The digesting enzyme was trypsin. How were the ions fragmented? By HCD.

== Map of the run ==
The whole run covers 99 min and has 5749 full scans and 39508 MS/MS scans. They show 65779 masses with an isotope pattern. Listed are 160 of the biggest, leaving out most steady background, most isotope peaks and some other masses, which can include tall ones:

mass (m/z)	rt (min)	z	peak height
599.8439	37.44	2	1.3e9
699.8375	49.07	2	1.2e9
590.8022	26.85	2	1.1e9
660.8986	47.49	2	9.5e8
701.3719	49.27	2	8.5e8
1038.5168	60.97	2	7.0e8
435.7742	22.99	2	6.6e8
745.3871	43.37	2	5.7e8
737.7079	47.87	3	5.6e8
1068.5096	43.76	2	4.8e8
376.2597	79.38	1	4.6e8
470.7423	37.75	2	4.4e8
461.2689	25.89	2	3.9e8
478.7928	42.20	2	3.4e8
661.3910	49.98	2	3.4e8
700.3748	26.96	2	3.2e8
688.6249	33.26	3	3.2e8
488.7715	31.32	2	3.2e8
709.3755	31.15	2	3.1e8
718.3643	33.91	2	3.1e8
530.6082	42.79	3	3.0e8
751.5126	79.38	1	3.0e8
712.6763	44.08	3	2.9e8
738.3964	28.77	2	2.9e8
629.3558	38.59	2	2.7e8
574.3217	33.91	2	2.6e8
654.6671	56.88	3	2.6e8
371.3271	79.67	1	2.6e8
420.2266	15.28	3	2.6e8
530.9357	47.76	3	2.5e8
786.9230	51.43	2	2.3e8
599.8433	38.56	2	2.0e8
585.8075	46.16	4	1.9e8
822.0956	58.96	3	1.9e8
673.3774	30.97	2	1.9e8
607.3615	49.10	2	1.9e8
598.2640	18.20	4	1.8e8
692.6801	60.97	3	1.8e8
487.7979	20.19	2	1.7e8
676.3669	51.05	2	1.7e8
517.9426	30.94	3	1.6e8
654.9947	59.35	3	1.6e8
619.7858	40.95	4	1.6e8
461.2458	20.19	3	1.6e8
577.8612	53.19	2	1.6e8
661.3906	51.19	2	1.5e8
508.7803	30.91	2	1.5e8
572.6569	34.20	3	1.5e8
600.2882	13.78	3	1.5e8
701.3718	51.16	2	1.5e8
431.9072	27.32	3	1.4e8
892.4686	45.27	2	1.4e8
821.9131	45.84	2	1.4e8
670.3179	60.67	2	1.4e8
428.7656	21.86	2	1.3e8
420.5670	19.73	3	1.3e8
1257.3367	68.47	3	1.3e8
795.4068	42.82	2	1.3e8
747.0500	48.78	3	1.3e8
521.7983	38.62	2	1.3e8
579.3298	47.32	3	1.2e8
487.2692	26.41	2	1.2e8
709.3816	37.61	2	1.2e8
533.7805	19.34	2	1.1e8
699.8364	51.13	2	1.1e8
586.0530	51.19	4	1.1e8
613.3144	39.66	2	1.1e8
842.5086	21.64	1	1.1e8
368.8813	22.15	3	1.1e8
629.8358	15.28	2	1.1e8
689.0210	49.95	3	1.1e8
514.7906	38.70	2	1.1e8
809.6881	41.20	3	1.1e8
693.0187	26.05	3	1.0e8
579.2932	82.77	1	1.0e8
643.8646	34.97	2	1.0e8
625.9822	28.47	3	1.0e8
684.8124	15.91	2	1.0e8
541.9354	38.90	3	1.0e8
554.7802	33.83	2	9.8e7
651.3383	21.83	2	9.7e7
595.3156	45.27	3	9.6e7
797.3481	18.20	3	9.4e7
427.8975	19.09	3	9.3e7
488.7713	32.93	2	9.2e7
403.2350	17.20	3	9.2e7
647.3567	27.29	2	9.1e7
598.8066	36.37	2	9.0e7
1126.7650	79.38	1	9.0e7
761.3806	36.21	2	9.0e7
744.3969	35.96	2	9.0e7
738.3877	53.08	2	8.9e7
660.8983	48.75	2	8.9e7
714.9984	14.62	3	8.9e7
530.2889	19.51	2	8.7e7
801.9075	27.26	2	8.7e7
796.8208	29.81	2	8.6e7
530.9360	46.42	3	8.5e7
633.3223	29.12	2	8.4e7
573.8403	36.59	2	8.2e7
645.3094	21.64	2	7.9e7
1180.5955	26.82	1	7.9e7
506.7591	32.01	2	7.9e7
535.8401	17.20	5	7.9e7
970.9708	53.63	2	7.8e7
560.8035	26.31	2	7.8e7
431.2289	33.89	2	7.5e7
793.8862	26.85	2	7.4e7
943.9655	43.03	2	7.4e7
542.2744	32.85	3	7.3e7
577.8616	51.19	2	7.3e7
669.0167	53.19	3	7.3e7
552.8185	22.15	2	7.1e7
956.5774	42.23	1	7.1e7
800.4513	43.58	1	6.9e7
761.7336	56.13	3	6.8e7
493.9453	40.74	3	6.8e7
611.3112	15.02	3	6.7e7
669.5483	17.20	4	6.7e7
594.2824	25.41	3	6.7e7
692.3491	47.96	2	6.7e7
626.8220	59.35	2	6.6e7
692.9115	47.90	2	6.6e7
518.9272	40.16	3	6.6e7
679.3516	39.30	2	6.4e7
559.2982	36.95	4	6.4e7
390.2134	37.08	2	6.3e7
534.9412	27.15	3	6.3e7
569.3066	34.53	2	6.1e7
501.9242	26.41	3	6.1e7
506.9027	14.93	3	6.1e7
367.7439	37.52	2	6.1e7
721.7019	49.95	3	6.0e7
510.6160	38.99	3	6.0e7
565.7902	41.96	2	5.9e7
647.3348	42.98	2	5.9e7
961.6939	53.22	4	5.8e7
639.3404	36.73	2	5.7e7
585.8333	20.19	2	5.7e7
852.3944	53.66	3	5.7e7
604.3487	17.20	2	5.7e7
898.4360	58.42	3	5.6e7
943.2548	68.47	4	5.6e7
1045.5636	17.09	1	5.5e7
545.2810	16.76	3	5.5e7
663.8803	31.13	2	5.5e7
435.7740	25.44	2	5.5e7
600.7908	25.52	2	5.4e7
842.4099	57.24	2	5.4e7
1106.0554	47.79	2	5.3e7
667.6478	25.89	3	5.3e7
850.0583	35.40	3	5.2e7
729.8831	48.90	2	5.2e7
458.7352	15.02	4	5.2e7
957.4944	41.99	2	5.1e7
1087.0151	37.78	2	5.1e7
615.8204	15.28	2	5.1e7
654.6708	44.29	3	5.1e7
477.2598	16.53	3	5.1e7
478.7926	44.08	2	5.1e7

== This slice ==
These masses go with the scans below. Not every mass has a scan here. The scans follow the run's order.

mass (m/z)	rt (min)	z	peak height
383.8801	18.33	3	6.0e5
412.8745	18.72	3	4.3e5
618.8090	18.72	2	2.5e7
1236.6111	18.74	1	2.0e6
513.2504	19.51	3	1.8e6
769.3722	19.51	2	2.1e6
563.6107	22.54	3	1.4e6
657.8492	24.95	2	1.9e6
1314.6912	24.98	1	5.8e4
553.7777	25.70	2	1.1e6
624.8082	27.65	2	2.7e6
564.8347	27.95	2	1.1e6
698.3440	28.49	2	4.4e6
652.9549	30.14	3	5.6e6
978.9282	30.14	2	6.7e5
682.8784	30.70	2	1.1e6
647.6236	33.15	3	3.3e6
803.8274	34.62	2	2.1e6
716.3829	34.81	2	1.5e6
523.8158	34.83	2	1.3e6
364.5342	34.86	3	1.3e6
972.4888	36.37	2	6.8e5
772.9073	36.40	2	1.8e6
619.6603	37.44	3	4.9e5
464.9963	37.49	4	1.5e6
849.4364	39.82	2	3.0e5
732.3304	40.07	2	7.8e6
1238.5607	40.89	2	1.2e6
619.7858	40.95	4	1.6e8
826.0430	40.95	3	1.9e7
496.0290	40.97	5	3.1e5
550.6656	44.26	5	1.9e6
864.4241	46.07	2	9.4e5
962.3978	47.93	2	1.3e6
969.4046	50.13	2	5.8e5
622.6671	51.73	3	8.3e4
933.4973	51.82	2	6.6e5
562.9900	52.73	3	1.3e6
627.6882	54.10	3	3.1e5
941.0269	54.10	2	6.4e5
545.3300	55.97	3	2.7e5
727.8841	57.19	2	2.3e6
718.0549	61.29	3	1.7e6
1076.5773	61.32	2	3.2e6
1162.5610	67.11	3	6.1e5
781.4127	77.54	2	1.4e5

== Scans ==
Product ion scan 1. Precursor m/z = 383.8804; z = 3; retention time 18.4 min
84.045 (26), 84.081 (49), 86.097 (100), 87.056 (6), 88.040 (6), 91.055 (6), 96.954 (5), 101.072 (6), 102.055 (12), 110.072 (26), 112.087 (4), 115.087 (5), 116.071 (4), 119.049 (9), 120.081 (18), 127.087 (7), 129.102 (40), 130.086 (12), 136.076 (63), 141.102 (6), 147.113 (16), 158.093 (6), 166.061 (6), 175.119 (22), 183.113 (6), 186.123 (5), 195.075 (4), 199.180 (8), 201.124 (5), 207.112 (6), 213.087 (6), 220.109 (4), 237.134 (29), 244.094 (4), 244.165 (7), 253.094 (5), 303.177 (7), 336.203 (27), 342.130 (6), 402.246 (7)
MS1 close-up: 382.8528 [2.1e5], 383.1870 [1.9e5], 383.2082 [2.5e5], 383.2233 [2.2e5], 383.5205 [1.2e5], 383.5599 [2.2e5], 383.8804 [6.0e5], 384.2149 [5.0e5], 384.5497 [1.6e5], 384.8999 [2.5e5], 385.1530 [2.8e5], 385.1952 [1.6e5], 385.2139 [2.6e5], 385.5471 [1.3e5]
What each peak is: 147.113 is y1+ | 237.134 is b2+ | 336.203 is b3+ | 129.102 is y1-H2O+ | 130.086 is y1-NH3+ | 342.130 is internal PDE | 84.045 is imm(E-H2O) | 84.081 is imm(K-NH3) | 86.097 is imm(L/I) | 87.056 is imm(N) | 88.040 is imm(D) | 102.055 is imm(E) | 110.072 is imm(H)
Plausible peptides:
1. VHVLPDENVK (prob. 0.90)

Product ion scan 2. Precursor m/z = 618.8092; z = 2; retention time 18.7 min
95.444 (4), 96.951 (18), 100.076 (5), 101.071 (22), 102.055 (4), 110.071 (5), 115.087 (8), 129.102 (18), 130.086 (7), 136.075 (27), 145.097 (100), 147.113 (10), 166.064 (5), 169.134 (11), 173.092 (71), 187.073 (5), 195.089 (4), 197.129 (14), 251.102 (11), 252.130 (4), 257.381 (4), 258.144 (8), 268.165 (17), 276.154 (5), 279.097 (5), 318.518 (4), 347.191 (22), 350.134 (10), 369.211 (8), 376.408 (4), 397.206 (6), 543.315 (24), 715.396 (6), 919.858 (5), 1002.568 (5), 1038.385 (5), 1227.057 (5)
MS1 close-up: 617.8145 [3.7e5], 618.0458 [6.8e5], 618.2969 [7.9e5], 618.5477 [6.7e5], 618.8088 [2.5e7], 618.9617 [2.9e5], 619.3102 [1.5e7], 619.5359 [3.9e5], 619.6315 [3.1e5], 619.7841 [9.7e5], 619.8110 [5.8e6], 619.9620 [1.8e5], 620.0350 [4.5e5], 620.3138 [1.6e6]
What each peak is: 147.113 is y1+ | 276.154 is y2+ | 347.191 is y3+ | 543.315 is y5+ | 715.396 is y7+ | 173.092 is b2+ | 129.102 is y1-H2O+ | 130.086 is y1-NH3+ | 258.144 is y2-H2O+ | 145.097 is a2+ | 169.134 is internal PV-CO | 187.073 is internal AD | 197.129 is internal PV | 251.102 is internal DY-CO | 268.165 is internal PVA | 279.097 is internal DY | 350.134 is internal ADY | 369.211 is internal ATPV | 397.206 is internal PVAE | 102.055 is imm(E) | 136.075 is imm(Y)
Plausible peptides:
1. TAADYATPVAEK (prob. 0.98)

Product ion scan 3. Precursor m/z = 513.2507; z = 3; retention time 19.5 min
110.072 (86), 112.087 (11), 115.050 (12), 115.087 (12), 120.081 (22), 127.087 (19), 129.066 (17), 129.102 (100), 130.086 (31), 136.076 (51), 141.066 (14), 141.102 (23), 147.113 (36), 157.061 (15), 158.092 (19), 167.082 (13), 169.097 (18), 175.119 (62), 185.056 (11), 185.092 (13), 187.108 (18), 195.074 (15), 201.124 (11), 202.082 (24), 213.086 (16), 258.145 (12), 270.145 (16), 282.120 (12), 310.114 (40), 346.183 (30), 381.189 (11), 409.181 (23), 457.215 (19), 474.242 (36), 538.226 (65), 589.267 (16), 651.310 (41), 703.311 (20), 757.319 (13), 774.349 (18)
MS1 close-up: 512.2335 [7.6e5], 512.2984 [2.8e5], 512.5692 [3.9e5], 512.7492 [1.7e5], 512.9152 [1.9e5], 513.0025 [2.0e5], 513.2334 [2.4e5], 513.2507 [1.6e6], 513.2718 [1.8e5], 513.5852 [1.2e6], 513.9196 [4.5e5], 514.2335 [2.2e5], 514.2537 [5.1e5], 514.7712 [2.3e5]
What each peak is: 175.119 is y1+ | 346.183 is y3+ | 474.242 is y4+ | 589.267 is y5+ | 703.311 is y6+ | 774.349 is y7+ | 310.114 is b3+ | 409.181 is b4+ | 538.226 is b5+ | 651.310 is b6+ | 158.092 is y1-NH3+ | 457.215 is y4-NH3+ | 757.319 is y7-NH3+ | 282.120 is a3+ | 381.189 is a4+ | 110.072 is imm(H) | 112.087 is imm(R-NH3)
Plausible peptides:
1. N(deam)GHVEIIANDQGNR (prob. 0.95)

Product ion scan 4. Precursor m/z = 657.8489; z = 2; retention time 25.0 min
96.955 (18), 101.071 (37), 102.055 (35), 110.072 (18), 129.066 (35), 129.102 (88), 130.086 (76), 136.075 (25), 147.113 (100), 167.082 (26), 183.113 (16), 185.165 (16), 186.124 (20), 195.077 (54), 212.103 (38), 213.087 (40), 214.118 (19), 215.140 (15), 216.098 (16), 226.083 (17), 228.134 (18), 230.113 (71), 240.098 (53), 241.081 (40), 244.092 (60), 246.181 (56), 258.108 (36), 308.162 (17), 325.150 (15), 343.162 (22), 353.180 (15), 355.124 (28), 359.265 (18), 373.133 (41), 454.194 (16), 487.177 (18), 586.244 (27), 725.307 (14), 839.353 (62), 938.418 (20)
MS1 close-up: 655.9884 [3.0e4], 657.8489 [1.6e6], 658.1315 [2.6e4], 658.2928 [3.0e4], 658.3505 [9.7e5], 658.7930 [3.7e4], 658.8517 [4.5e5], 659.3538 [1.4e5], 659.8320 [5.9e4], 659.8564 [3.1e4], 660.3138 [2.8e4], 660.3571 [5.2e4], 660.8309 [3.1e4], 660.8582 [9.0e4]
What each peak is: 147.113 is y1+ | 246.181 is y2+ | 359.265 is y3+ | 258.108 is b2+ | 129.102 is y1-H2O+ | 130.086 is y1-NH3+ | 240.098 is b2-H2O+ | 241.081 is b2-NH3+ | 353.180 is b3-H2O+ | 725.307 is b6-H2O+ | 839.353 is b7-H2O+ | 938.418 is b8-H2O+ | 101.071 is a1+ | 230.113 is a2+ | 186.124 is internal NV-CO | 214.118 is internal NV | 216.098 is internal NE-CO | 226.083 is internal NE-H2O | 228.134 is internal IN | 244.092 is internal NE | 325.150 is internal ENV-H2O | 343.162 is internal ENV | 355.124 is internal NEE-H2O | 373.133 is internal NEE | 487.177 is internal NEEN | 102.055 is imm(E)
Plausible peptides:
1. QEINEENVIVK (prob. 0.90)

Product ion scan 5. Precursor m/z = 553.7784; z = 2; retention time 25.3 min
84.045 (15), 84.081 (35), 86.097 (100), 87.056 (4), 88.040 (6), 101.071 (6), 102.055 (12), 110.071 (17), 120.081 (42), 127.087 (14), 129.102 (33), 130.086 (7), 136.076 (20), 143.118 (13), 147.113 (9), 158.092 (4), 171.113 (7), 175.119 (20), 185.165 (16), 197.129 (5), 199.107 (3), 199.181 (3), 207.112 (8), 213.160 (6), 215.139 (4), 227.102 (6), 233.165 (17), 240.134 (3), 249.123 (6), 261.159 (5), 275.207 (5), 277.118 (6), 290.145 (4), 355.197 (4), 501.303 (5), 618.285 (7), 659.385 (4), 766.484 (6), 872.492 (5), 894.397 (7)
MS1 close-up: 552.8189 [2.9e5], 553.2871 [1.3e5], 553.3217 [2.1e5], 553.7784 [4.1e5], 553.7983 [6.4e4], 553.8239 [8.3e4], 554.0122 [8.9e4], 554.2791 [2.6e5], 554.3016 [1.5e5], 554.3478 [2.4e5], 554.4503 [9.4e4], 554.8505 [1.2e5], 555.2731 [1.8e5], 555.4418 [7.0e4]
What each peak is: 175.119 is y1+ | 290.145 is y2+ | 618.285 is y6+ | 894.397 is y8+ | 213.160 is b2+ | 158.092 is y1-NH3+ | 185.165 is a2+ | 233.165 is internal IF-CO | 249.123 is internal FE-CO | 261.159 is internal IF | 277.118 is internal FE | 84.045 is imm(E-H2O) | 86.097 is imm(L/I) | 88.040 is imm(D) | 102.055 is imm(E) | 120.081 is imm(F)
Plausible peptides:
1. VIFEAAGEDR (prob. 0.90)

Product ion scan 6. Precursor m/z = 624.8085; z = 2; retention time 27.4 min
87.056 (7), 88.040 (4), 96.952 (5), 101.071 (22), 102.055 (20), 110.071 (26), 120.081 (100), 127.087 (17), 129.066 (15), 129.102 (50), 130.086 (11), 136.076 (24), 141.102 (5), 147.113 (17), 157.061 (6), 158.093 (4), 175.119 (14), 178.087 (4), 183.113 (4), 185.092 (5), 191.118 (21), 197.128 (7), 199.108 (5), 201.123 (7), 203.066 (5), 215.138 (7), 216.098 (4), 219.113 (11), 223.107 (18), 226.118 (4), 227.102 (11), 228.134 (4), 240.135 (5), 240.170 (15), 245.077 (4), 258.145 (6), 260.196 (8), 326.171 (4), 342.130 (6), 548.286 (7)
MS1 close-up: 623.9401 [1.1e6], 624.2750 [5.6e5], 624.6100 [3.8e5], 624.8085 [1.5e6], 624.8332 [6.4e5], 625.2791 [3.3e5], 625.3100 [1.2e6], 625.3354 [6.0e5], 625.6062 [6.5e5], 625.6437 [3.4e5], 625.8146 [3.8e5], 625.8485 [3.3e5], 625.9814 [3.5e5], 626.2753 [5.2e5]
What each peak is: 147.113 is y1+ | 260.196 is y2+ | 219.113 is b2+ | 129.102 is y1-H2O+ | 130.086 is y1-NH3+ | 191.118 is a2+ | 326.171 is internal PEV | 342.130 is internal DPE | 88.040 is imm(D) | 101.071 is imm(Q) | 102.055 is imm(E) | 120.081 is imm(F)
Plausible peptides:
1. FADPEVQSDLK (prob. 0.90)

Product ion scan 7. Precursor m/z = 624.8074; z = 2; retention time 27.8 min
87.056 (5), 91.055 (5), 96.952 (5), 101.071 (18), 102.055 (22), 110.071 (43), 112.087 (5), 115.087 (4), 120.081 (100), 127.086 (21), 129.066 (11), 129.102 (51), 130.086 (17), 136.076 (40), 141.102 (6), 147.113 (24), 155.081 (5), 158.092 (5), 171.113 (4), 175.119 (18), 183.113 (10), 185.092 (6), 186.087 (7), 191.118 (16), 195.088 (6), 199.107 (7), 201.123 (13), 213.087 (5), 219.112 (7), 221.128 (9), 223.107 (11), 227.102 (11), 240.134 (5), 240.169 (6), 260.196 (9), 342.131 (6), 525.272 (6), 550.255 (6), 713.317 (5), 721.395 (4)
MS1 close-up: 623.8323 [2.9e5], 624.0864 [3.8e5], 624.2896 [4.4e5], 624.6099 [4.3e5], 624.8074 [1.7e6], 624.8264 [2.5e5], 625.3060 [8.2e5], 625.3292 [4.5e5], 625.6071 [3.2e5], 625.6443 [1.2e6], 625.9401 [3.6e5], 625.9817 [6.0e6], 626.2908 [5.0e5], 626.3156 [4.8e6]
The same precursor as scan 6 and at about the same time. The peaks in common include that scan's b2+, y1+ and y2+.
What each peak is: 147.113 is y1+ | 260.196 is y2+ | 219.112 is b2+ | 129.102 is y1-H2O+ | 130.086 is y1-NH3+ | 191.118 is a2+ | 342.131 is internal DPE | 101.071 is imm(Q) | 102.055 is imm(E) | 120.081 is imm(F)
Plausible peptides:
1. FADPEVQSDLK (prob. 0.90)

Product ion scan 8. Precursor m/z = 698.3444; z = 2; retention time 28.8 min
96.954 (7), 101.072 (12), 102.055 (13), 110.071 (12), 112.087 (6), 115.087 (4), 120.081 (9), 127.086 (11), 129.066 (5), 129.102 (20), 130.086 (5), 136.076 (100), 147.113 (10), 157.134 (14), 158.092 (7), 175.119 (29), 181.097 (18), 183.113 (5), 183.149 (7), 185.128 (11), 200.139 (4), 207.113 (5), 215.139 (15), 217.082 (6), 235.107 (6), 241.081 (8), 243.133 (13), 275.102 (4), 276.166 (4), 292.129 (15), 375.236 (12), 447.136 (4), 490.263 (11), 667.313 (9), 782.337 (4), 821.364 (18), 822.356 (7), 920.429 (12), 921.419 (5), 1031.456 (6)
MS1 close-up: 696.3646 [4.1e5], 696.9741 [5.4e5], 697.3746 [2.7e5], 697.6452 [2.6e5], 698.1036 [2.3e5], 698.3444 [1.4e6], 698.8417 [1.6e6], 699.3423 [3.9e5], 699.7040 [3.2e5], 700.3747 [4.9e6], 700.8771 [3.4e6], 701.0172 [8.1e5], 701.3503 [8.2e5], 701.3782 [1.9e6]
What each peak is: 175.119 is y1+ | 276.166 is y2+ | 375.236 is y3+ | 490.263 is y4+ | 821.364 is y7+ | 920.429 is y8+ | 185.128 is b2+ | 158.092 is y1-NH3+ | 1031.456 is y9-NH3+ | 157.134 is a2+ | 207.113 is internal AY-CO | 217.082 is internal SE | 235.107 is internal AY | 292.129 is internal YQ | 447.136 is internal SEDD | 101.072 is imm(Q) | 102.055 is imm(E) | 112.087 is imm(R-NH3) | 136.076 is imm(Y)
Plausible peptides:
1. LAYQVSEDDVTR (prob. 0.99)

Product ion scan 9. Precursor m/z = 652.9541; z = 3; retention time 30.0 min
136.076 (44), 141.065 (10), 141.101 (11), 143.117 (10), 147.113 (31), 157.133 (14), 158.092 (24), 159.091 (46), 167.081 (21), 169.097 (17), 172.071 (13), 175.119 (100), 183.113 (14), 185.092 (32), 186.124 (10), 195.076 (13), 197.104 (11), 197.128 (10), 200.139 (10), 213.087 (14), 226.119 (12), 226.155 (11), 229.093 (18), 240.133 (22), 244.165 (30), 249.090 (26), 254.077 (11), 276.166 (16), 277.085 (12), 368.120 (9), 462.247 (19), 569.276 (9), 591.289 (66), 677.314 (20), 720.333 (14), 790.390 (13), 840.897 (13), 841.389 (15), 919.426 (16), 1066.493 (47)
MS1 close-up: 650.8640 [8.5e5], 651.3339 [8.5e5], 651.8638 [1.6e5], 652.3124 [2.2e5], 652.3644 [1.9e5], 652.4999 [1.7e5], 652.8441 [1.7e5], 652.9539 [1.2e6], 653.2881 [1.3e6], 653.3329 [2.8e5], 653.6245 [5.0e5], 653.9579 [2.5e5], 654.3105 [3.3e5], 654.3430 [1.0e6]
What each peak is: 175.119 is y1+ | 462.247 is y3+ | 591.289 is y4+ | 720.333 is y5+ | 677.314 is y11++ | 840.897 is y15++ | 277.085 is b2+ | 158.092 is y1-NH3+ | 213.087 is b2-CH4SO+ | 249.090 is a2+ | 229.093 is internal GGN | 159.091 is imm(W)
Plausible peptides:
1. M(ox)EGGNVGDTGFREETWR (prob. 0.90)

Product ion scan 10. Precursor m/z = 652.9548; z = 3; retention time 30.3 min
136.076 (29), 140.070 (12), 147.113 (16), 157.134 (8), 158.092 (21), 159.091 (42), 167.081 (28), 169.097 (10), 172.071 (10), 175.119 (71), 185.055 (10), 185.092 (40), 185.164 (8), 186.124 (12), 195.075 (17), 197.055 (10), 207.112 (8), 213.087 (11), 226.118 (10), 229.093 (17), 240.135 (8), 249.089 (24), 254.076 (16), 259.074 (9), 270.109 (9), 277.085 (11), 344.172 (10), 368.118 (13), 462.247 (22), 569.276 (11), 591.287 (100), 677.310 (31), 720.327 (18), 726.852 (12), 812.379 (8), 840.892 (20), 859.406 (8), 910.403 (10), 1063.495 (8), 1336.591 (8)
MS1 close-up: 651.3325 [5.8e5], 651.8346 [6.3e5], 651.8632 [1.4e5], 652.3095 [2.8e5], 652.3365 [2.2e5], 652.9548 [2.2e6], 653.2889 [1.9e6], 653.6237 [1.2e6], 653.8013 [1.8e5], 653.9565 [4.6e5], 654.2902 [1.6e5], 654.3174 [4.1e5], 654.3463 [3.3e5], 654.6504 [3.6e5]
The same precursor as scan 9 and at about the same time. The peaks in common include scan 9's b2+, y1+, y3+, y4+, y5+, y11++ and y15++.
What each peak is: 175.119 is y1+ | 462.247 is y3+ | 591.287 is y4+ | 720.327 is y5+ | 677.310 is y11++ | 726.852 is y12++ | 812.379 is y14++ | 840.892 is y15++ | 277.085 is b2+ | 158.092 is y1-NH3+ | 344.172 is y2-NH3+ | 859.406 is y6-NH3+ | 1063.495 is y8-NH3+ | 1336.591 is y11-NH3+ | 213.087 is b2-CH4SO+ | 259.074 is b2-H2O+ | 270.109 is b3-CH4SO+ | 249.089 is a2+ | 172.071 is internal GN | 229.093 is internal GGN | 159.091 is imm(W)
Plausible peptides:
1. M(ox)EGGNVGDTGFREETWR (prob. 0.99)

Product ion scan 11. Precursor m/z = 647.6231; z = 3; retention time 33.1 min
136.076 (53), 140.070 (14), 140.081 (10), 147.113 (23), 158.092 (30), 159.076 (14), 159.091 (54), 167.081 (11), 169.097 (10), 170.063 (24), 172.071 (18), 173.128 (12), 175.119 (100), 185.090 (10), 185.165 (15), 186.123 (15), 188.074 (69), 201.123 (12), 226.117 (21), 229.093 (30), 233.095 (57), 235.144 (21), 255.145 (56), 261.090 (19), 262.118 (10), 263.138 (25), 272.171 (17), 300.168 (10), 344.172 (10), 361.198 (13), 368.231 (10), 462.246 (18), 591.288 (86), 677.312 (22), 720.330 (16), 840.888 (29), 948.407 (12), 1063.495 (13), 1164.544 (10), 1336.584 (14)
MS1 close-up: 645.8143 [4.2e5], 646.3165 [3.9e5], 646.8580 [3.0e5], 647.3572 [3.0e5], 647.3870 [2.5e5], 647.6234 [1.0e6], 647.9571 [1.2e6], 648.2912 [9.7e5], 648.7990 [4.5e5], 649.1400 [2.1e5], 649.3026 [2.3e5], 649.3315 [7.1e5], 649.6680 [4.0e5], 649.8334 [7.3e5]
Compared with scan 9, this peptide measures about 15.99 Da lighter. Shared peaks include scan 9's y1+, y3+, y4+, y5+, y11++ and y15++. Moved by the same mass: that scan's b2+ to 261.090.
What each peak is: 175.119 is y1+ | 361.198 is y2+ | 462.246 is y3+ | 591.288 is y4+ | 720.330 is y5+ | 677.312 is y11++ | 840.888 is y15++ | 261.090 is b2+ | 158.092 is y1-NH3+ | 344.172 is y2-NH3+ | 1063.495 is y8-NH3+ | 1164.544 is y9-NH3+ | 1336.584 is y11-NH3+ | 233.095 is a2+ | 159.076 is internal TG | 172.071 is internal GN | 229.093 is internal GGN | 159.091 is imm(W)
Plausible peptides:
1. MEGGNVGDTGFREETWR (prob. 0.90)

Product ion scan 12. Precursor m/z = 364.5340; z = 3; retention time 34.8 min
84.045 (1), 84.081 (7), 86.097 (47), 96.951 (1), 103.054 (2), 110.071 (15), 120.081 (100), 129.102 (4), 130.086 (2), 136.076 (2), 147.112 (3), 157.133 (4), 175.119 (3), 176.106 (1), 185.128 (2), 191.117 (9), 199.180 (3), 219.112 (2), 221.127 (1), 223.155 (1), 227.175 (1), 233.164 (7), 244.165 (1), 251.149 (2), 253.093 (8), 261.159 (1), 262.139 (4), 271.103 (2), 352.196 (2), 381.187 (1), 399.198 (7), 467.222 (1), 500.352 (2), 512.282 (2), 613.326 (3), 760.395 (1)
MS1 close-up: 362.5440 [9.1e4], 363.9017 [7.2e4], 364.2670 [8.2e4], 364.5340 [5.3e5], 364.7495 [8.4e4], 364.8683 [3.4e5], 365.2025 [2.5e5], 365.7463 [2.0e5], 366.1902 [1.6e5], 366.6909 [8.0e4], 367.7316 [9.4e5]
What each peak is: 147.112 is y1+ | 262.139 is y2+ | 399.198 is y3+ | 512.282 is y4+ | 613.326 is y5+ | 760.395 is y6+ | 261.159 is b2+ | 129.102 is y1-H2O+ | 130.086 is y1-NH3+ | 381.187 is y3-H2O+ | 233.164 is a2+ | 157.133 is internal LA-CO | 185.128 is internal LA | 191.117 is internal AF-CO | 219.112 is internal AF | 223.155 is internal LH-CO | 251.149 is internal LH | 253.093 is internal HD | 352.196 is internal TLH | 467.222 is internal TLHD | 84.081 is imm(K-NH3) | 86.097 is imm(L/I) | 110.071 is imm(H) | 120.081 is imm(F)
Plausible peptides:
1. FLAFTLHDK (prob. 0.99)

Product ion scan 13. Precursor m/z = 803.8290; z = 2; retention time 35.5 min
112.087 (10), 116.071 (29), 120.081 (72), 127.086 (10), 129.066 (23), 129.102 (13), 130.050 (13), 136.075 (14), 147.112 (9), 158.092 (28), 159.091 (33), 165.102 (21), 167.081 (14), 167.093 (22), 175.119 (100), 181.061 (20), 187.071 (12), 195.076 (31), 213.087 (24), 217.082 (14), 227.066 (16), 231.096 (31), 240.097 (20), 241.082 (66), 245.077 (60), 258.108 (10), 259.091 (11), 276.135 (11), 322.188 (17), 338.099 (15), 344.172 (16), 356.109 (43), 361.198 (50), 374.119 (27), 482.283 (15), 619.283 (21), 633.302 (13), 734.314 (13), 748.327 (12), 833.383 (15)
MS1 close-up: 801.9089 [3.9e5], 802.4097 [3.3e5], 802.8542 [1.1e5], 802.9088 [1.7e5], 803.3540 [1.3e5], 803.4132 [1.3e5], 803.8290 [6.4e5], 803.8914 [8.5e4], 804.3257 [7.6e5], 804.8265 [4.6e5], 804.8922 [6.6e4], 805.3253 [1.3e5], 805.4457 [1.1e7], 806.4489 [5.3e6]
What each peak is: 175.119 is y1+ | 361.198 is y2+ | 619.283 is y4+ | 748.327 is y5+ | 259.091 is b2+ | 374.119 is b3+ | 158.092 is y1-NH3+ | 344.172 is y2-NH3+ | 241.082 is b2-H2O+ | 356.109 is b3-H2O+ | 231.096 is a2+ | 217.082 is internal ED-CO | 227.066 is internal ED-H2O | 240.097 is internal EQ-H2O | 245.077 is internal ED | 258.108 is internal EQ | 112.087 is imm(R-NH3) | 159.091 is imm(W)
Plausible peptides:
1. EEDEEQVEEEWR (prob. 0.99)

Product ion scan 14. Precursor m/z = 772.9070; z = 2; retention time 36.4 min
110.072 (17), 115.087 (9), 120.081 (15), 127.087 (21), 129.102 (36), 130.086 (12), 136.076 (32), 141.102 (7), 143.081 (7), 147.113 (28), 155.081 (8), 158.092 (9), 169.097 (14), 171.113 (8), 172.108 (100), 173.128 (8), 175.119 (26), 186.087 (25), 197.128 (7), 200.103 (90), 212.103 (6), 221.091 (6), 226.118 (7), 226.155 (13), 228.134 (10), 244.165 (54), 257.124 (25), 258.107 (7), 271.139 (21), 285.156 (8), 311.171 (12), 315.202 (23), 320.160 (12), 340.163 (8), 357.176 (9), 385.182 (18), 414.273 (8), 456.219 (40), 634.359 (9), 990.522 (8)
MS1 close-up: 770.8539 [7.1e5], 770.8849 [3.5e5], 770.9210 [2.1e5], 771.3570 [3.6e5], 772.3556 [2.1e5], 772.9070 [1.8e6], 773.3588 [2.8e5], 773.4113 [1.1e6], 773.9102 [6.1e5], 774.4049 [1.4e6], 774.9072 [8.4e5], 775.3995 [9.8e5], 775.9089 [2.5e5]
What each peak is: 147.113 is y1+ | 244.165 is y2+ | 315.202 is y3+ | 414.273 is y4+ | 634.359 is y6+ | 990.522 is y10+ | 200.103 is b2+ | 271.139 is b3+ | 385.182 is b4+ | 456.219 is b5+ | 129.102 is y1-H2O+ | 130.086 is y1-NH3+ | 226.155 is y2-H2O+ | 172.108 is a2+ | 115.087 is internal AA-CO | 141.102 is internal AP-CO | 143.081 is internal AA | 158.092 is internal AN-CO | 169.097 is internal AP | 171.113 is internal AV | 186.087 is internal AN | 221.091 is internal GY | 228.134 is internal GAV | 257.124 is internal AAN | 258.107 is internal EGA | 285.156 is internal NAV | 320.160 is internal VGY | 357.176 is internal AVEG | 136.076 is imm(Y)
Plausible peptides:
1. (cam)-AAANAVEGAVGYVAPK (prob. 0.75)

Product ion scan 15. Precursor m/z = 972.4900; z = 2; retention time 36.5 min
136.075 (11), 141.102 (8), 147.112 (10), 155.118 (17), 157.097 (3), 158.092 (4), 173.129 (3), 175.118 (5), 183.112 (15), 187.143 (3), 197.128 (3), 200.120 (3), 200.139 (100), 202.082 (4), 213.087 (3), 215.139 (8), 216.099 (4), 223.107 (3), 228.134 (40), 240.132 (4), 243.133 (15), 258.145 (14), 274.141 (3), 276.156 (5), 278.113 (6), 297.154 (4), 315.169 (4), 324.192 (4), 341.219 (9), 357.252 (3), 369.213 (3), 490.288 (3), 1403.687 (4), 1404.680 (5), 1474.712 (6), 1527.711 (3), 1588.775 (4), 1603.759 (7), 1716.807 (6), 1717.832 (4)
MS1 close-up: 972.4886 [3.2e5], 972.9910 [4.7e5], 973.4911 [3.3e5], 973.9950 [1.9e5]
What each peak is: 147.112 is y1+ | 276.156 is y2+ | 490.288 is y4+ | 1403.687 is y11+ | 1474.712 is y12+ | 1603.759 is y13+ | 228.134 is b2+ | 341.219 is b3+ | 258.145 is y2-H2O+ | 324.192 is b3-NH3+ | 200.139 is a2+ | 187.143 is internal TI-CO | 197.128 is internal TI-H2O | 215.139 is internal TI | 216.099 is internal NT | 243.133 is internal LE | 278.113 is internal YN | 136.075 is imm(Y) | 1404.680 is y11+ isotope
Plausible peptides:
1. NILEASYNTRYETIEK (prob. 0.90)

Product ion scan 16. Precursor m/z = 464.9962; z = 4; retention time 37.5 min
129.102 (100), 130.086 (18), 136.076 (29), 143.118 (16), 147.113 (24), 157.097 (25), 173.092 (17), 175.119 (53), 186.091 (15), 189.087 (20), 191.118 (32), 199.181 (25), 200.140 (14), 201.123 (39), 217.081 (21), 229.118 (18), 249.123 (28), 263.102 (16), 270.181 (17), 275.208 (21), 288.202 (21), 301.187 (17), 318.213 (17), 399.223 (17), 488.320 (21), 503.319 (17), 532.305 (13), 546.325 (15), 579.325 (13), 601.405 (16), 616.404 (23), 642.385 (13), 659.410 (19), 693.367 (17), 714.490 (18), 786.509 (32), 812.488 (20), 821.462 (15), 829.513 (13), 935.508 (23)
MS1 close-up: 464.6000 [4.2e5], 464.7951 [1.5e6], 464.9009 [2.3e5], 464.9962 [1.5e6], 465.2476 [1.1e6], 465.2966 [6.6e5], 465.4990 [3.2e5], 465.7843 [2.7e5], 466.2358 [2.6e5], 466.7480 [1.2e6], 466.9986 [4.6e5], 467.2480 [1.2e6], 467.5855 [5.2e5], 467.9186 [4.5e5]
What each peak is: 175.119 is y1+ | 288.202 is y2+ | 579.325 is y4+ | 693.367 is y5+ | 821.462 is y6+ | 935.508 is y7+ | 532.305 is y8++ | 249.123 is a2+ | 136.076 is imm(Y)
Plausible peptides:
1. FEAFDLAKNKNQYLR (prob. 0.99)

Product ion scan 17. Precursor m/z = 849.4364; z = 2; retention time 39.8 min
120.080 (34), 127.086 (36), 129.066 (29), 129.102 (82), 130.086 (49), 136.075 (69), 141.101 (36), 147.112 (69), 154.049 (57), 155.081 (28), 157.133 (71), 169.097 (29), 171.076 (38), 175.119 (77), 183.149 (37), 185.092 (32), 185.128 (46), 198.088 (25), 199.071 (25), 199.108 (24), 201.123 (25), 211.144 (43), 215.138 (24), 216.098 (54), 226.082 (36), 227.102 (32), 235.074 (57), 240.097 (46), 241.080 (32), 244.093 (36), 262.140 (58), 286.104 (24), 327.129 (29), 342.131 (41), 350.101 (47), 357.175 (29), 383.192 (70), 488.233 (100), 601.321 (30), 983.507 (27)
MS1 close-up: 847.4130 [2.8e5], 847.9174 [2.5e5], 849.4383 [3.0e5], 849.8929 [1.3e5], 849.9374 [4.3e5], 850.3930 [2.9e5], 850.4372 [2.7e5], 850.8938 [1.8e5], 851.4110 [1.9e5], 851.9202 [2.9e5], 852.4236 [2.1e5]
What each peak is: none made
Plausible peptides: no confident match

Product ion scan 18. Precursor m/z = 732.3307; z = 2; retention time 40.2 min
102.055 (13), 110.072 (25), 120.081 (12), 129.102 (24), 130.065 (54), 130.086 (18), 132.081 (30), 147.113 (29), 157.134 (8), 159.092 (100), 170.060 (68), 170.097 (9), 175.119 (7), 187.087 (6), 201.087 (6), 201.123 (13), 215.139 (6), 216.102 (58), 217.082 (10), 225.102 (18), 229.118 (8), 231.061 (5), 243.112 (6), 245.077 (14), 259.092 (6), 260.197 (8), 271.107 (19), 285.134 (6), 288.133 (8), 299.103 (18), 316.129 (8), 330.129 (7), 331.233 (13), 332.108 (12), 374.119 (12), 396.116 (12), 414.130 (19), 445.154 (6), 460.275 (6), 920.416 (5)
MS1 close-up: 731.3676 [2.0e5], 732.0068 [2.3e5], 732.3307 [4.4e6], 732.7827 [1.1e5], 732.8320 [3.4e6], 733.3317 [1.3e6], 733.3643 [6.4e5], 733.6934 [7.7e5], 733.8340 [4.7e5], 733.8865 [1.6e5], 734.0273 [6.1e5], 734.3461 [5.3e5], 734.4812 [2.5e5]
What each peak is: 147.113 is y1+ | 260.197 is y2+ | 331.233 is y3+ | 460.275 is y4+ | 920.416 is y8+ | 316.129 is b2+ | 129.102 is y1-H2O+ | 130.086 is y1-NH3+ | 288.133 is a2+ | 330.129 is internal EEA | 332.108 is internal TDD | 374.119 is internal DEE | 445.154 is internal DEEA | 102.055 is imm(E) | 159.092 is imm(W)
Plausible peptides:
1. WEDLTDDEEAIK (prob. 0.99)

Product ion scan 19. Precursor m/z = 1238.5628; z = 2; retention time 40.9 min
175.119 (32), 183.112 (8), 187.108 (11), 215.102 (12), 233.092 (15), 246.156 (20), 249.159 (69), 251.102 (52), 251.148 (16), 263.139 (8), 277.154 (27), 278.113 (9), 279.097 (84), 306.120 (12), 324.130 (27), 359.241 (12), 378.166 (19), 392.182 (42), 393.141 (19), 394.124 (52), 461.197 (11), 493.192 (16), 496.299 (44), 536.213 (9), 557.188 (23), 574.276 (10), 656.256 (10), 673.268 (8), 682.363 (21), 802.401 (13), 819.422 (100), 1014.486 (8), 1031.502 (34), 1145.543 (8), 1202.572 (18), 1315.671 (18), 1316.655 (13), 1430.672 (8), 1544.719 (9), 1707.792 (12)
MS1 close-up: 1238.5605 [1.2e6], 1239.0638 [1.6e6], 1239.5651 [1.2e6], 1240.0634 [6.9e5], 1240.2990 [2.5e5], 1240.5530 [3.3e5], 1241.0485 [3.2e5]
What each peak is: 175.119 is y1+ | 246.156 is y2+ | 359.241 is y3+ | 496.299 is y4+ | 682.363 is y6+ | 819.422 is y7+ | 1031.502 is y9+ | 1145.543 is y10+ | 1202.572 is y11+ | 1430.672 is y13+ | 1544.719 is y14+ | 1707.792 is y15+ | 277.154 is b2+ | 392.182 is b3+ | 802.401 is y7-NH3+ | 249.159 is a2+ | 187.108 is internal DV-CO | 215.102 is internal DV | 251.102 is internal YD-CO | 251.148 is internal HL | 263.139 is internal VY | 278.113 is internal YN | 279.097 is internal YD | 306.120 is internal HGE-H2O | 324.130 is internal HGE | 378.166 is internal YDV | 393.141 is internal YND | 394.124 is internal DYD | 493.192 is internal DYDV | 536.213 is internal PDHGE | 557.188 is internal YDYD | 673.268 is internal PDHGEH
Plausible peptides:
1. IYDYDVYNDLGNPDHGEHLAR (prob. 0.99)

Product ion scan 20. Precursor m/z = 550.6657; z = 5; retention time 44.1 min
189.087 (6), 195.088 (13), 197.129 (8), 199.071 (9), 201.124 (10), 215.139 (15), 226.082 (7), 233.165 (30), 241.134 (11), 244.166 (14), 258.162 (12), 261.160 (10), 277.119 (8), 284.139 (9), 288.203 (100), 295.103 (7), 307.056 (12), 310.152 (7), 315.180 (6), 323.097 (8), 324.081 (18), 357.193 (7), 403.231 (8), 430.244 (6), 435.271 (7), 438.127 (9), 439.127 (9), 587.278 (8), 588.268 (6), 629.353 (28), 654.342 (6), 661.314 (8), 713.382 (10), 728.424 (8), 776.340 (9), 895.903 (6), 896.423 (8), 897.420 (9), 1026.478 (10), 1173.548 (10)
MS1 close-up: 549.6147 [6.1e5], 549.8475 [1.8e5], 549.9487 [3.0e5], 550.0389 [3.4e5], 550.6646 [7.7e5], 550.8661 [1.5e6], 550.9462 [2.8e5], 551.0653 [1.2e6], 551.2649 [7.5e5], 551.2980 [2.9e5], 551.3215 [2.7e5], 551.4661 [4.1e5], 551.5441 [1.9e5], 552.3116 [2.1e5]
What each peak is: none made
Plausible peptides: unidentified

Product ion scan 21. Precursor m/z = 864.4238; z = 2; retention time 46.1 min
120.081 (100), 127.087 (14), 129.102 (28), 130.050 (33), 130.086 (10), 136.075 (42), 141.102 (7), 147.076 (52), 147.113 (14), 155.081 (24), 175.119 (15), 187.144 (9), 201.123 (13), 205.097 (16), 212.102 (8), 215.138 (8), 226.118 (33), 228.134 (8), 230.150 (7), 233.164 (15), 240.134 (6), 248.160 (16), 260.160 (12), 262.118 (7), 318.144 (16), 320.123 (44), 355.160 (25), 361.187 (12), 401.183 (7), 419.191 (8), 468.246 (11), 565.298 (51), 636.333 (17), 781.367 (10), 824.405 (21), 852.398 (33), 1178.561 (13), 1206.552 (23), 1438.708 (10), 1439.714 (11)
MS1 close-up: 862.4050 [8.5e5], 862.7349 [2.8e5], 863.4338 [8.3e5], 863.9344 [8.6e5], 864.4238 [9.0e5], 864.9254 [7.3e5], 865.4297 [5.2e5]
What each peak is: 147.113 is y1+ | 248.160 is y2+ | 468.246 is y4+ | 565.298 is y5+ | 636.333 is y6+ | 205.097 is b2+ | 320.123 is b3+ | 129.102 is y1-H2O+ | 130.086 is y1-NH3+ | 230.150 is y2-H2O+ | 127.087 is internal PG-CO | 155.081 is internal PG | 226.118 is internal APG | 228.134 is internal LN | 262.118 is internal NF | 318.144 is internal PGY | 361.187 is internal NFV | 419.191 is internal PGYT | 120.081 is imm(F) | 136.075 is imm(Y)
Plausible peptides:
1. FGDLNGGANFVAPGYTK (prob. 0.90)

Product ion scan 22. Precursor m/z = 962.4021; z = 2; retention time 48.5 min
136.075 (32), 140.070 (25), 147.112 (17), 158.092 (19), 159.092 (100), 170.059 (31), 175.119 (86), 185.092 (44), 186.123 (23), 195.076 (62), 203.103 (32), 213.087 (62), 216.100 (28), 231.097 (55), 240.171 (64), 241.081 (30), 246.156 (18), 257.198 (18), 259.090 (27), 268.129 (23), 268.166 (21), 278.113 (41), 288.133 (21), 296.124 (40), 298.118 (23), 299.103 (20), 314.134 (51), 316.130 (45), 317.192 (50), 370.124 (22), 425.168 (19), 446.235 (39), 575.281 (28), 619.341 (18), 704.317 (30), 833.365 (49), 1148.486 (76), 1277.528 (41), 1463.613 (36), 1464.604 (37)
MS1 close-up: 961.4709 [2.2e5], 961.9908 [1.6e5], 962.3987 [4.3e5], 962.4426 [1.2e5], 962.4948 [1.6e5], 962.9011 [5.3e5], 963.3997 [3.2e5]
What each peak is: 175.119 is y1+ | 246.156 is y2+ | 317.192 is y3+ | 446.235 is y4+ | 575.281 is y5+ | 704.317 is y6+ | 833.365 is y7+ | 1148.486 is y9+ | 1277.528 is y10+ | 1463.613 is y11+ | 231.097 is b2+ | 158.092 is y1-NH3+ | 213.087 is b2-H2O+ | 314.134 is b3-H2O+ | 203.103 is a2+ | 241.081 is internal EE-H2O | 259.090 is internal EE | 288.133 is internal EW-CO | 298.118 is internal EW-H2O | 316.130 is internal EW | 159.092 is imm(W) | 1464.604 is y11+ isotope
Plausible peptides:
1. ETTEWEWEEEEEAAR (prob. 0.99)

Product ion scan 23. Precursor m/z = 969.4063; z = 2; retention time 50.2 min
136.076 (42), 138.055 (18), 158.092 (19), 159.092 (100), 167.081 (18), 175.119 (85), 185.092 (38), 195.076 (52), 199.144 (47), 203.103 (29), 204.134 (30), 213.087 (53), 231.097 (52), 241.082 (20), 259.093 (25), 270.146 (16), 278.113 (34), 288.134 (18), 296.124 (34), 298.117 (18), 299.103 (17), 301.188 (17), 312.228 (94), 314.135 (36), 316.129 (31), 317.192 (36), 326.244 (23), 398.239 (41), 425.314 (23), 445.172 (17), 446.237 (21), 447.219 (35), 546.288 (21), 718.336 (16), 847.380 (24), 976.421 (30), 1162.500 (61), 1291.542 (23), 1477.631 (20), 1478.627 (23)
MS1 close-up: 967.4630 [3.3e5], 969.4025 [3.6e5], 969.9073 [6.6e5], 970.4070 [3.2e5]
What each peak is: 175.119 is y1+ | 317.192 is y3+ | 446.237 is y4+ | 718.336 is y6+ | 847.380 is y7+ | 976.421 is y8+ | 1162.500 is y9+ | 1291.542 is y10+ | 1477.631 is y11+ | 231.097 is b2+ | 158.092 is y1-NH3+ | 213.087 is b2-H2O+ | 314.135 is b3-H2O+ | 203.103 is a2+ | 241.082 is internal EE-H2O | 259.093 is internal EE | 288.134 is internal EW-CO | 298.117 is internal EW-H2O | 316.129 is internal EW | 445.172 is internal EWE | 159.092 is imm(W) | 1478.627 is y11+ isotope
Plausible peptides:
1. ETTEWEWEEE(me)EEAAR (prob. 0.45)
2. ETTEWEWEEEE(me)EAAR (prob. 0.40)

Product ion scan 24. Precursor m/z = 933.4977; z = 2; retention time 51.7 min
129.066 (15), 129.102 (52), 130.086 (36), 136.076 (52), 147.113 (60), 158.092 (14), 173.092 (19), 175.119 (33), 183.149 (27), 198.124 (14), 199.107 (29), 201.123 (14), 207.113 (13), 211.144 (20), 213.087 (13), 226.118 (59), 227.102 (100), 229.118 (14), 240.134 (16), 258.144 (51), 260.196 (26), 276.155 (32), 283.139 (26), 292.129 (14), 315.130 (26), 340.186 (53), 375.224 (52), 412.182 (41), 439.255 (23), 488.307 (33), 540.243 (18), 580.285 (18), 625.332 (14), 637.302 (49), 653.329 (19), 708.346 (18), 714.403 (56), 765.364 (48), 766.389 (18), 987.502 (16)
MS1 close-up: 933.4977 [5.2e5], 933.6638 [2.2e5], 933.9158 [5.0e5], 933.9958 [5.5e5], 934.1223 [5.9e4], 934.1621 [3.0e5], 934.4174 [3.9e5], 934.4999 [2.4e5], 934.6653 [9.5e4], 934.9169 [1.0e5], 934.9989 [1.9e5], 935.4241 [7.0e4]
What each peak is: 147.113 is y1+ | 276.155 is y2+ | 375.224 is y3+ | 488.307 is y4+ | 714.403 is y6+ | 987.502 is y9+ | 211.144 is b2+ | 653.329 is b6+ | 129.102 is y1-H2O+ | 130.086 is y1-NH3+ | 258.144 is y2-H2O+ | 183.149 is a2+ | 625.332 is a6+ | 283.139 is internal PQG | 315.130 is internal QGE | 340.186 is internal PEI | 412.182 is internal PQGE | 439.255 is internal PEIV | 540.243 is internal PQGEQ
Plausible peptides:
1. LPQGEQLLDSAPEIVEK (prob. 0.99)

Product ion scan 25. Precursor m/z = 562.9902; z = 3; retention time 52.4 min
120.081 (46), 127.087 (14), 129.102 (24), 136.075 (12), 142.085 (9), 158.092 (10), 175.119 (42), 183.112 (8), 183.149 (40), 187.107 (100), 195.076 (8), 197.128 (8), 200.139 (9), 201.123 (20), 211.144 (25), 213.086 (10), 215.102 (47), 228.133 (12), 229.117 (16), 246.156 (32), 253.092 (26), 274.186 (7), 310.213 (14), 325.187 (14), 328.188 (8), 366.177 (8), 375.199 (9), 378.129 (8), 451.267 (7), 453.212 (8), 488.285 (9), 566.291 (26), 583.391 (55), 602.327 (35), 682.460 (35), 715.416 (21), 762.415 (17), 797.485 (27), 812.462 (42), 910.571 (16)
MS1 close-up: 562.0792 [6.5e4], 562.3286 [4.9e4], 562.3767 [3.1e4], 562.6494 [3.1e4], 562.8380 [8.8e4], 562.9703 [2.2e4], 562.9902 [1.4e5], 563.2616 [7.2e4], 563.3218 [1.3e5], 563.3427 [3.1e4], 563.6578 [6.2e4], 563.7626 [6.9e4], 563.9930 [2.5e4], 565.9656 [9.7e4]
What each peak is: 175.119 is y1+ | 246.156 is y2+ | 375.199 is y3+ | 488.285 is y4+ | 602.327 is y5+ | 715.416 is y6+ | 812.462 is y7+ | 201.123 is b2+ | 451.267 is b4+ | 566.291 is b5+ | 762.415 is b7+ | 158.092 is y1-NH3+ | 183.112 is b2-H2O+ | 310.213 is internal PVL | 325.187 is internal PLN | 366.177 is internal LHD | 453.212 is internal SLHD
Plausible peptides:
1. LSLHDPVLPLNIEAR (prob. 0.99)

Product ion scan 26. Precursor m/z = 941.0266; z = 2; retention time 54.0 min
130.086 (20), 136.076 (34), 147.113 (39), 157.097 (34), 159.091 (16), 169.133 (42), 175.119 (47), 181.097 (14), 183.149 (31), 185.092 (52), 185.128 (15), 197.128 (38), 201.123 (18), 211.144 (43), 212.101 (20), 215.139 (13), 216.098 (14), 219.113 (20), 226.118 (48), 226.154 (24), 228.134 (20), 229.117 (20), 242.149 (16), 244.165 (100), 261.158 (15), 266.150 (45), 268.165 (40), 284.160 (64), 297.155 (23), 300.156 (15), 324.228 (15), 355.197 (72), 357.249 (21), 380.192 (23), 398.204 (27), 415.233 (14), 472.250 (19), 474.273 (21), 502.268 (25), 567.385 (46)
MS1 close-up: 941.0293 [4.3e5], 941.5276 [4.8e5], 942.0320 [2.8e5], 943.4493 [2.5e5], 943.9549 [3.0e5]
What each peak is: 147.113 is y1+ | 244.165 is y2+ | 357.249 is y3+ | 567.385 is y5+ | 185.092 is b2+ | 284.160 is b3+ | 355.197 is b4+ | 502.268 is b5+ | 130.086 is y1-NH3+ | 226.154 is y2-H2O+ | 266.150 is b3-H2O+ | 157.097 is a2+ | 474.273 is a5+ | 169.133 is internal PV-CO | 183.149 is internal PI-CO | 197.128 is internal PV | 211.144 is internal PI | 216.098 is internal QS | 219.113 is internal AF | 226.118 is internal PQ | 242.149 is internal LQ | 261.158 is internal FL | 268.165 is internal PVA | 297.155 is internal PQA | 324.228 is internal PIL | 398.204 is internal PQAT | 415.233 is internal PVAF
Plausible peptides:
1. SPVAFLQSSPQATPILPK (prob. 0.90)

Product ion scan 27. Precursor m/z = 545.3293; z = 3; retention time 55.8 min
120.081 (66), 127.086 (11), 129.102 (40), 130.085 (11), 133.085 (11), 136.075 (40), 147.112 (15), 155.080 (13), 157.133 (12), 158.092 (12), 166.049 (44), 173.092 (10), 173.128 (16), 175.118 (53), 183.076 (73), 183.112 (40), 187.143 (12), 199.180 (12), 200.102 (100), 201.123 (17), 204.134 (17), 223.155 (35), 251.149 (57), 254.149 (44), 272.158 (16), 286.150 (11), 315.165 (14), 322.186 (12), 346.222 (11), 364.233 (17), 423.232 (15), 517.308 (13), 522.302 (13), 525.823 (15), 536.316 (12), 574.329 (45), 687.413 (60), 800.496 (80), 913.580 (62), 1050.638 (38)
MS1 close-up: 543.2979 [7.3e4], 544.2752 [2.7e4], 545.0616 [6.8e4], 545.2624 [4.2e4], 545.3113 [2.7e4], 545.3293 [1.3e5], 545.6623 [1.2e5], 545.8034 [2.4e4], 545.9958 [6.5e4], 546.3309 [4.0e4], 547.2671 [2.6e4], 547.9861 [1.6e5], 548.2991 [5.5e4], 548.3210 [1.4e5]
What each peak is: 175.118 is y1+ | 517.308 is y4+ | 574.329 is y5+ | 687.413 is y6+ | 800.496 is y7+ | 913.580 is y8+ | 1050.638 is y9+ | 525.823 is y9++ | 200.102 is b2+ | 158.092 is y1-NH3+ | 286.150 is y2-NH3+ | 183.076 is b2-NH3+ | 155.080 is internal TA-H2O | 173.092 is internal TA | 173.128 is internal VT-CO | 183.112 is internal VT-H2O | 201.123 is internal VT | 223.155 is internal IH-CO | 251.149 is internal IH | 254.149 is internal VTA-H2O | 272.158 is internal VTA | 322.186 is internal AIH | 364.233 is internal IHL | 423.232 is internal TAIH
Plausible peptides:
1. AQVTAIHLIIGTLQR (prob. 0.99)

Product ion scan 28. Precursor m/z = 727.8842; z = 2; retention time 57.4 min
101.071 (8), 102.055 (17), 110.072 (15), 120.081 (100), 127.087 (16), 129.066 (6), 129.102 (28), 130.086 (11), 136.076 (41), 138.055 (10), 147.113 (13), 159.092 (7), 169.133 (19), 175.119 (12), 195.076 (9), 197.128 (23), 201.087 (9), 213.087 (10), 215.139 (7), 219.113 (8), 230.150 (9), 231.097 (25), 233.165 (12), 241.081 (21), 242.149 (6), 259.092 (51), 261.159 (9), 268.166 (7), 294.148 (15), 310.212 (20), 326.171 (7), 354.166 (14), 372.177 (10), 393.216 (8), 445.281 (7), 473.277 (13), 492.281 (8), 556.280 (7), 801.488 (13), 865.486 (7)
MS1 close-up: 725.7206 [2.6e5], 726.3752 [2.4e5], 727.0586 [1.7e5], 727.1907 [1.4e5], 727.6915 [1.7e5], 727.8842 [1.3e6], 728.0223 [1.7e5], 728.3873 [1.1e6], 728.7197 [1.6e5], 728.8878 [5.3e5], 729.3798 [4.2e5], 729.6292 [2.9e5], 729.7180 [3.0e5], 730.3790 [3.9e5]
What each peak is: 147.113 is y1+ | 294.148 is y2+ | 393.216 is y3+ | 556.280 is y4+ | 865.486 is y7+ | 259.092 is b2+ | 372.177 is b3+ | 129.102 is y1-H2O+ | 130.086 is y1-NH3+ | 230.150 is y2-CH4SO+ | 492.281 is y4-CH4SO+ | 801.488 is y7-CH4SO+ | 241.081 is b2-H2O+ | 354.166 is b3-H2O+ | 102.055 is a1+ | 231.097 is a2+ | 169.133 is internal PV-CO | 197.128 is internal PV | 219.113 is internal FA | 233.165 is internal LF-CO | 261.159 is internal LF | 268.166 is internal APV | 310.212 is internal PVL | 473.277 is internal PVLY | 120.081 is imm(F) | 136.076 is imm(Y)
Plausible peptides:
1. EELFAPVLYVM(ox)K (prob. 0.99)

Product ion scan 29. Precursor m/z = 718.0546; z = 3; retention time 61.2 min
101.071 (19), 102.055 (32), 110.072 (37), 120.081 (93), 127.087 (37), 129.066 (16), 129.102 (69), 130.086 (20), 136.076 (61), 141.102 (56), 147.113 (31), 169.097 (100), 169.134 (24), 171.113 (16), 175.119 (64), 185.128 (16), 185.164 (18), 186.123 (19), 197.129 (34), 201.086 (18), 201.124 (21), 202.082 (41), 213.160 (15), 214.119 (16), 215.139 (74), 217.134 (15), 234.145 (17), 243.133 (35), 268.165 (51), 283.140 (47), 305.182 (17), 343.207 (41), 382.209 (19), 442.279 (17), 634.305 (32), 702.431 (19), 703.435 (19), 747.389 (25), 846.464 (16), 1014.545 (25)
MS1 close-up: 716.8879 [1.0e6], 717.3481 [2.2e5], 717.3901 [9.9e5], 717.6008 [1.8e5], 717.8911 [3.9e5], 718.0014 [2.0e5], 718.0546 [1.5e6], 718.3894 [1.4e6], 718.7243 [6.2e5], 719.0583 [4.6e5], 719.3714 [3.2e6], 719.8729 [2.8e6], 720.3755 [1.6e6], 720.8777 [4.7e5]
What each peak is: 147.113 is y1+ | 234.145 is y2+ | 305.182 is y3+ | 634.305 is y6+ | 747.389 is y7+ | 846.464 is y8+ | 1014.545 is y10+ | 243.133 is b2+ | 129.102 is y1-H2O+ | 130.086 is y1-NH3+ | 102.055 is a1+ | 215.139 is a2+ | 268.165 is internal PAV | 283.140 is internal PAN | 382.209 is internal PANV
Plausible peptides:
1. ELVNSPANVLTPAVLAEEASK (prob. 0.90)

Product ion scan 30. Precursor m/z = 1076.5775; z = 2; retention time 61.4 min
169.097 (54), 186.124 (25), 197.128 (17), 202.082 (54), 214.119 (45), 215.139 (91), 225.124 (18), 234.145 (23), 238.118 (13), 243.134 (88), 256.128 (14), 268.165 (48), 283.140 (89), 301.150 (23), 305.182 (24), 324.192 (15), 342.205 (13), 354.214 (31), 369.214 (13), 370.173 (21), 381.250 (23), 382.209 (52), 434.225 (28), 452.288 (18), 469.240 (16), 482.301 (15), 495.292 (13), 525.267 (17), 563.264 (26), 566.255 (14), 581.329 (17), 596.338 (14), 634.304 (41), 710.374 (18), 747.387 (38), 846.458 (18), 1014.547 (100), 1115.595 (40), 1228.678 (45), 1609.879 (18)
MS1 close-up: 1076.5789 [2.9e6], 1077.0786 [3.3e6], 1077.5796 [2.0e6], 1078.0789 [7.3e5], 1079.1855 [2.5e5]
Same neutral mass as scan 29, at another charge and at about the same time. The peaks in common include that scan's b2+, y2+, y3+, y6+, y7+, y8+ and y10+.
What each peak is: 234.145 is y2+ | 305.182 is y3+ | 434.225 is y4+ | 563.264 is y5+ | 634.304 is y6+ | 747.387 is y7+ | 846.458 is y8+ | 1014.547 is y10+ | 1115.595 is y11+ | 1228.678 is y12+ | 1609.879 is y16+ | 243.134 is b2+ | 342.205 is b3+ | 225.124 is b2-H2O+ | 324.192 is b3-H2O+ | 525.267 is b5-H2O+ | 215.139 is a2+ | 169.097 is internal PA | 186.124 is internal VN-CO | 202.082 is internal NS | 214.119 is internal VN | 238.118 is internal SPA-H2O | 256.128 is internal SPA | 268.165 is internal PAV | 283.140 is internal PAN | 301.150 is internal VNS | 369.214 is internal TPAV | 370.173 is internal NSPA | 381.250 is internal PAVL | 382.209 is internal PANV | 452.288 is internal PAVLA | 495.292 is internal PANVL | 581.329 is internal PAVLAE | 596.338 is internal PANVLT
Plausible peptides:
1. ELVNSPANVLTPAVLAEEASK (prob. 0.99)

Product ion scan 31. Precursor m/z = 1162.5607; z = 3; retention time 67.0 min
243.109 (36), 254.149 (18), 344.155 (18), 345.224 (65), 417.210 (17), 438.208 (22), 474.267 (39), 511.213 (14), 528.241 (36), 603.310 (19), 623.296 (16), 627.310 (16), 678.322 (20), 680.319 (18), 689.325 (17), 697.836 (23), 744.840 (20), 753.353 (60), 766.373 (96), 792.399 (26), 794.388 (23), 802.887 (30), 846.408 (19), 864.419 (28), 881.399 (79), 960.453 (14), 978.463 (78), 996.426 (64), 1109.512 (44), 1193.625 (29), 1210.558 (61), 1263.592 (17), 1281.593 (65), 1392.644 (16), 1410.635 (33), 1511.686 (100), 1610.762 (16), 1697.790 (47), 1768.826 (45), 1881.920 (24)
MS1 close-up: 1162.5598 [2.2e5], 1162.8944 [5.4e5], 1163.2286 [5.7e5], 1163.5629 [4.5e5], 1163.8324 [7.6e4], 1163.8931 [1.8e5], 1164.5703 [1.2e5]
What each peak is: 345.224 is y3+ | 474.267 is y4+ | 603.310 is y5+ | 766.373 is y6+ | 881.399 is y7+ | 996.426 is y8+ | 1109.512 is y9+ | 1210.558 is y10+ | 1281.593 is y11+ | 1410.635 is y12+ | 1511.686 is y13+ | 1610.762 is y14+ | 1697.790 is y15+ | 1768.826 is y16+ | 1881.920 is y17+ | 678.322 is b7+ | 864.419 is b9+ | 978.463 is b10+ | 1263.592 is b13+ | 689.325 is b14++ | 753.353 is b15++ | 802.887 is b16++ | 846.408 is b9-H2O+ | 960.453 is b10-H2O+ | 623.296 is b13-H2O++ | 680.319 is b14-H2O++ | 744.840 is b15-NH3++ | 243.109 is internal NQ | 344.155 is internal TNQ | 438.208 is internal HSVN | 528.241 is internal PSTNQ | 627.310 is internal PSTNQV
Plausible peptides:
1. AN(deam)GPTVHSVNPSTNQVIASVTEATLDDYEEGLR (prob. 0.50)

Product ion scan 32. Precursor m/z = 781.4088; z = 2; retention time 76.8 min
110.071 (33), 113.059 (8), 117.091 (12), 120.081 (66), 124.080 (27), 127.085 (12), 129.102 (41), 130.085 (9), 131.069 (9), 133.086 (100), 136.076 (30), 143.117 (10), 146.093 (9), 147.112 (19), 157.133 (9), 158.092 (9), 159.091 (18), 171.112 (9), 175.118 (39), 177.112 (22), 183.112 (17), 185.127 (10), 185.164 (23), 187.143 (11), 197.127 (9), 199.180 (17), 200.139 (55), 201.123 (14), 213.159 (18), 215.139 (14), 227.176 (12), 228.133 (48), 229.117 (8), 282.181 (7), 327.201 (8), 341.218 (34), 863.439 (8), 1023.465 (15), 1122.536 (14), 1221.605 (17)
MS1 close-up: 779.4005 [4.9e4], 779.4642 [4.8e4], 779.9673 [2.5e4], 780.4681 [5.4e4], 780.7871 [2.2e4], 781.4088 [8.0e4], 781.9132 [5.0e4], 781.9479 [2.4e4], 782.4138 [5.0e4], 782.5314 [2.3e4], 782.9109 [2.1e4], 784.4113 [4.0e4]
What each peak is: 175.118 is y1+ | 863.439 is y7+ | 1023.465 is y8+ | 1122.536 is y9+ | 1221.605 is y10+ | 228.133 is b2+ | 341.218 is b3+ | 158.092 is y1-NH3+ | 200.139 is a2+ | 120.081 is imm(F)
Plausible peptides:
1. NLIVVC(cam)FEVNAQR (prob. 0.99)

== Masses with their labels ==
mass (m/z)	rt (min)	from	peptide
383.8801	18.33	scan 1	VHVLPDENVK
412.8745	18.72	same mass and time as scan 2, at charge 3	TAADYATPVAEK
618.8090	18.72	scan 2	TAADYATPVAEK
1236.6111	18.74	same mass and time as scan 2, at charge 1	TAADYATPVAEK
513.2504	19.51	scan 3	N(deam)GHVEIIANDQGNR
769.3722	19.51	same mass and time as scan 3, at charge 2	N(deam)GHVEIIANDQGNR
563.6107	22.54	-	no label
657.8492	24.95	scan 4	QEINEENVIVK
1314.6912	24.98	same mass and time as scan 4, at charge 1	QEINEENVIVK
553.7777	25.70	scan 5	VIFEAAGEDR
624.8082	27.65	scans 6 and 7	FADPEVQSDLK
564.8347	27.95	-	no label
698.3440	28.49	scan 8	LAYQVSEDDVTR
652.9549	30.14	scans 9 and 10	M(ox)EGGNVGDTGFREETWR
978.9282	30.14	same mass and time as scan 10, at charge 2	M(ox)EGGNVGDTGFREETWR
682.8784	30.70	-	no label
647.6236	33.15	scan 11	MEGGNVGDTGFREETWR
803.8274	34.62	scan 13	EEDEEQVEEEWR
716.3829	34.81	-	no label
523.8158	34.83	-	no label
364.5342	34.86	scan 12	FLAFTLHDK
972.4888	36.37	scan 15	NILEASYNTRYETIEK
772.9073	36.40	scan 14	(cam)-AAANAVEGAVGYVAPK (uncertain)
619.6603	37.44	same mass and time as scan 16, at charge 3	FEAFDLAKNKNQYLR
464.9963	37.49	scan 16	FEAFDLAKNKNQYLR
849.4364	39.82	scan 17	no label
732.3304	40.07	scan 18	WEDLTDDEEAIK
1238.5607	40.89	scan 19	IYDYDVYNDLGNPDHGEHLAR
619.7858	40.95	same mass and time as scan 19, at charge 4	IYDYDVYNDLGNPDHGEHLAR
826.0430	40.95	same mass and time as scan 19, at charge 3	IYDYDVYNDLGNPDHGEHLAR
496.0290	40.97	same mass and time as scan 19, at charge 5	IYDYDVYNDLGNPDHGEHLAR
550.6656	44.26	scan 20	no label
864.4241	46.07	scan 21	FGDLNGGANFVAPGYTK
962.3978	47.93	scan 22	ETTEWEWEEEEEAAR
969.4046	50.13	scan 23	ETTEWEWEEE(me)EEAAR (site uncertain)
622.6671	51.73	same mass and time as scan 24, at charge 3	LPQGEQLLDSAPEIVEK
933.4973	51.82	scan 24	LPQGEQLLDSAPEIVEK
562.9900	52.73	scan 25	LSLHDPVLPLNIEAR
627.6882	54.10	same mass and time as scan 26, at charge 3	SPVAFLQSSPQATPILPK
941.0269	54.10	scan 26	SPVAFLQSSPQATPILPK
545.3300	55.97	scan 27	AQVTAIHLIIGTLQR
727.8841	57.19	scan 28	EELFAPVLYVM(ox)K
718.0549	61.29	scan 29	ELVNSPANVLTPAVLAEEASK
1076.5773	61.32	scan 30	ELVNSPANVLTPAVLAEEASK
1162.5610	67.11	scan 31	AN(deam)GPTVHSVNPSTNQVIASVTEATLDDYEEGLR (only a guess)
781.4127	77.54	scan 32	NLIVVC(cam)FEVNAQR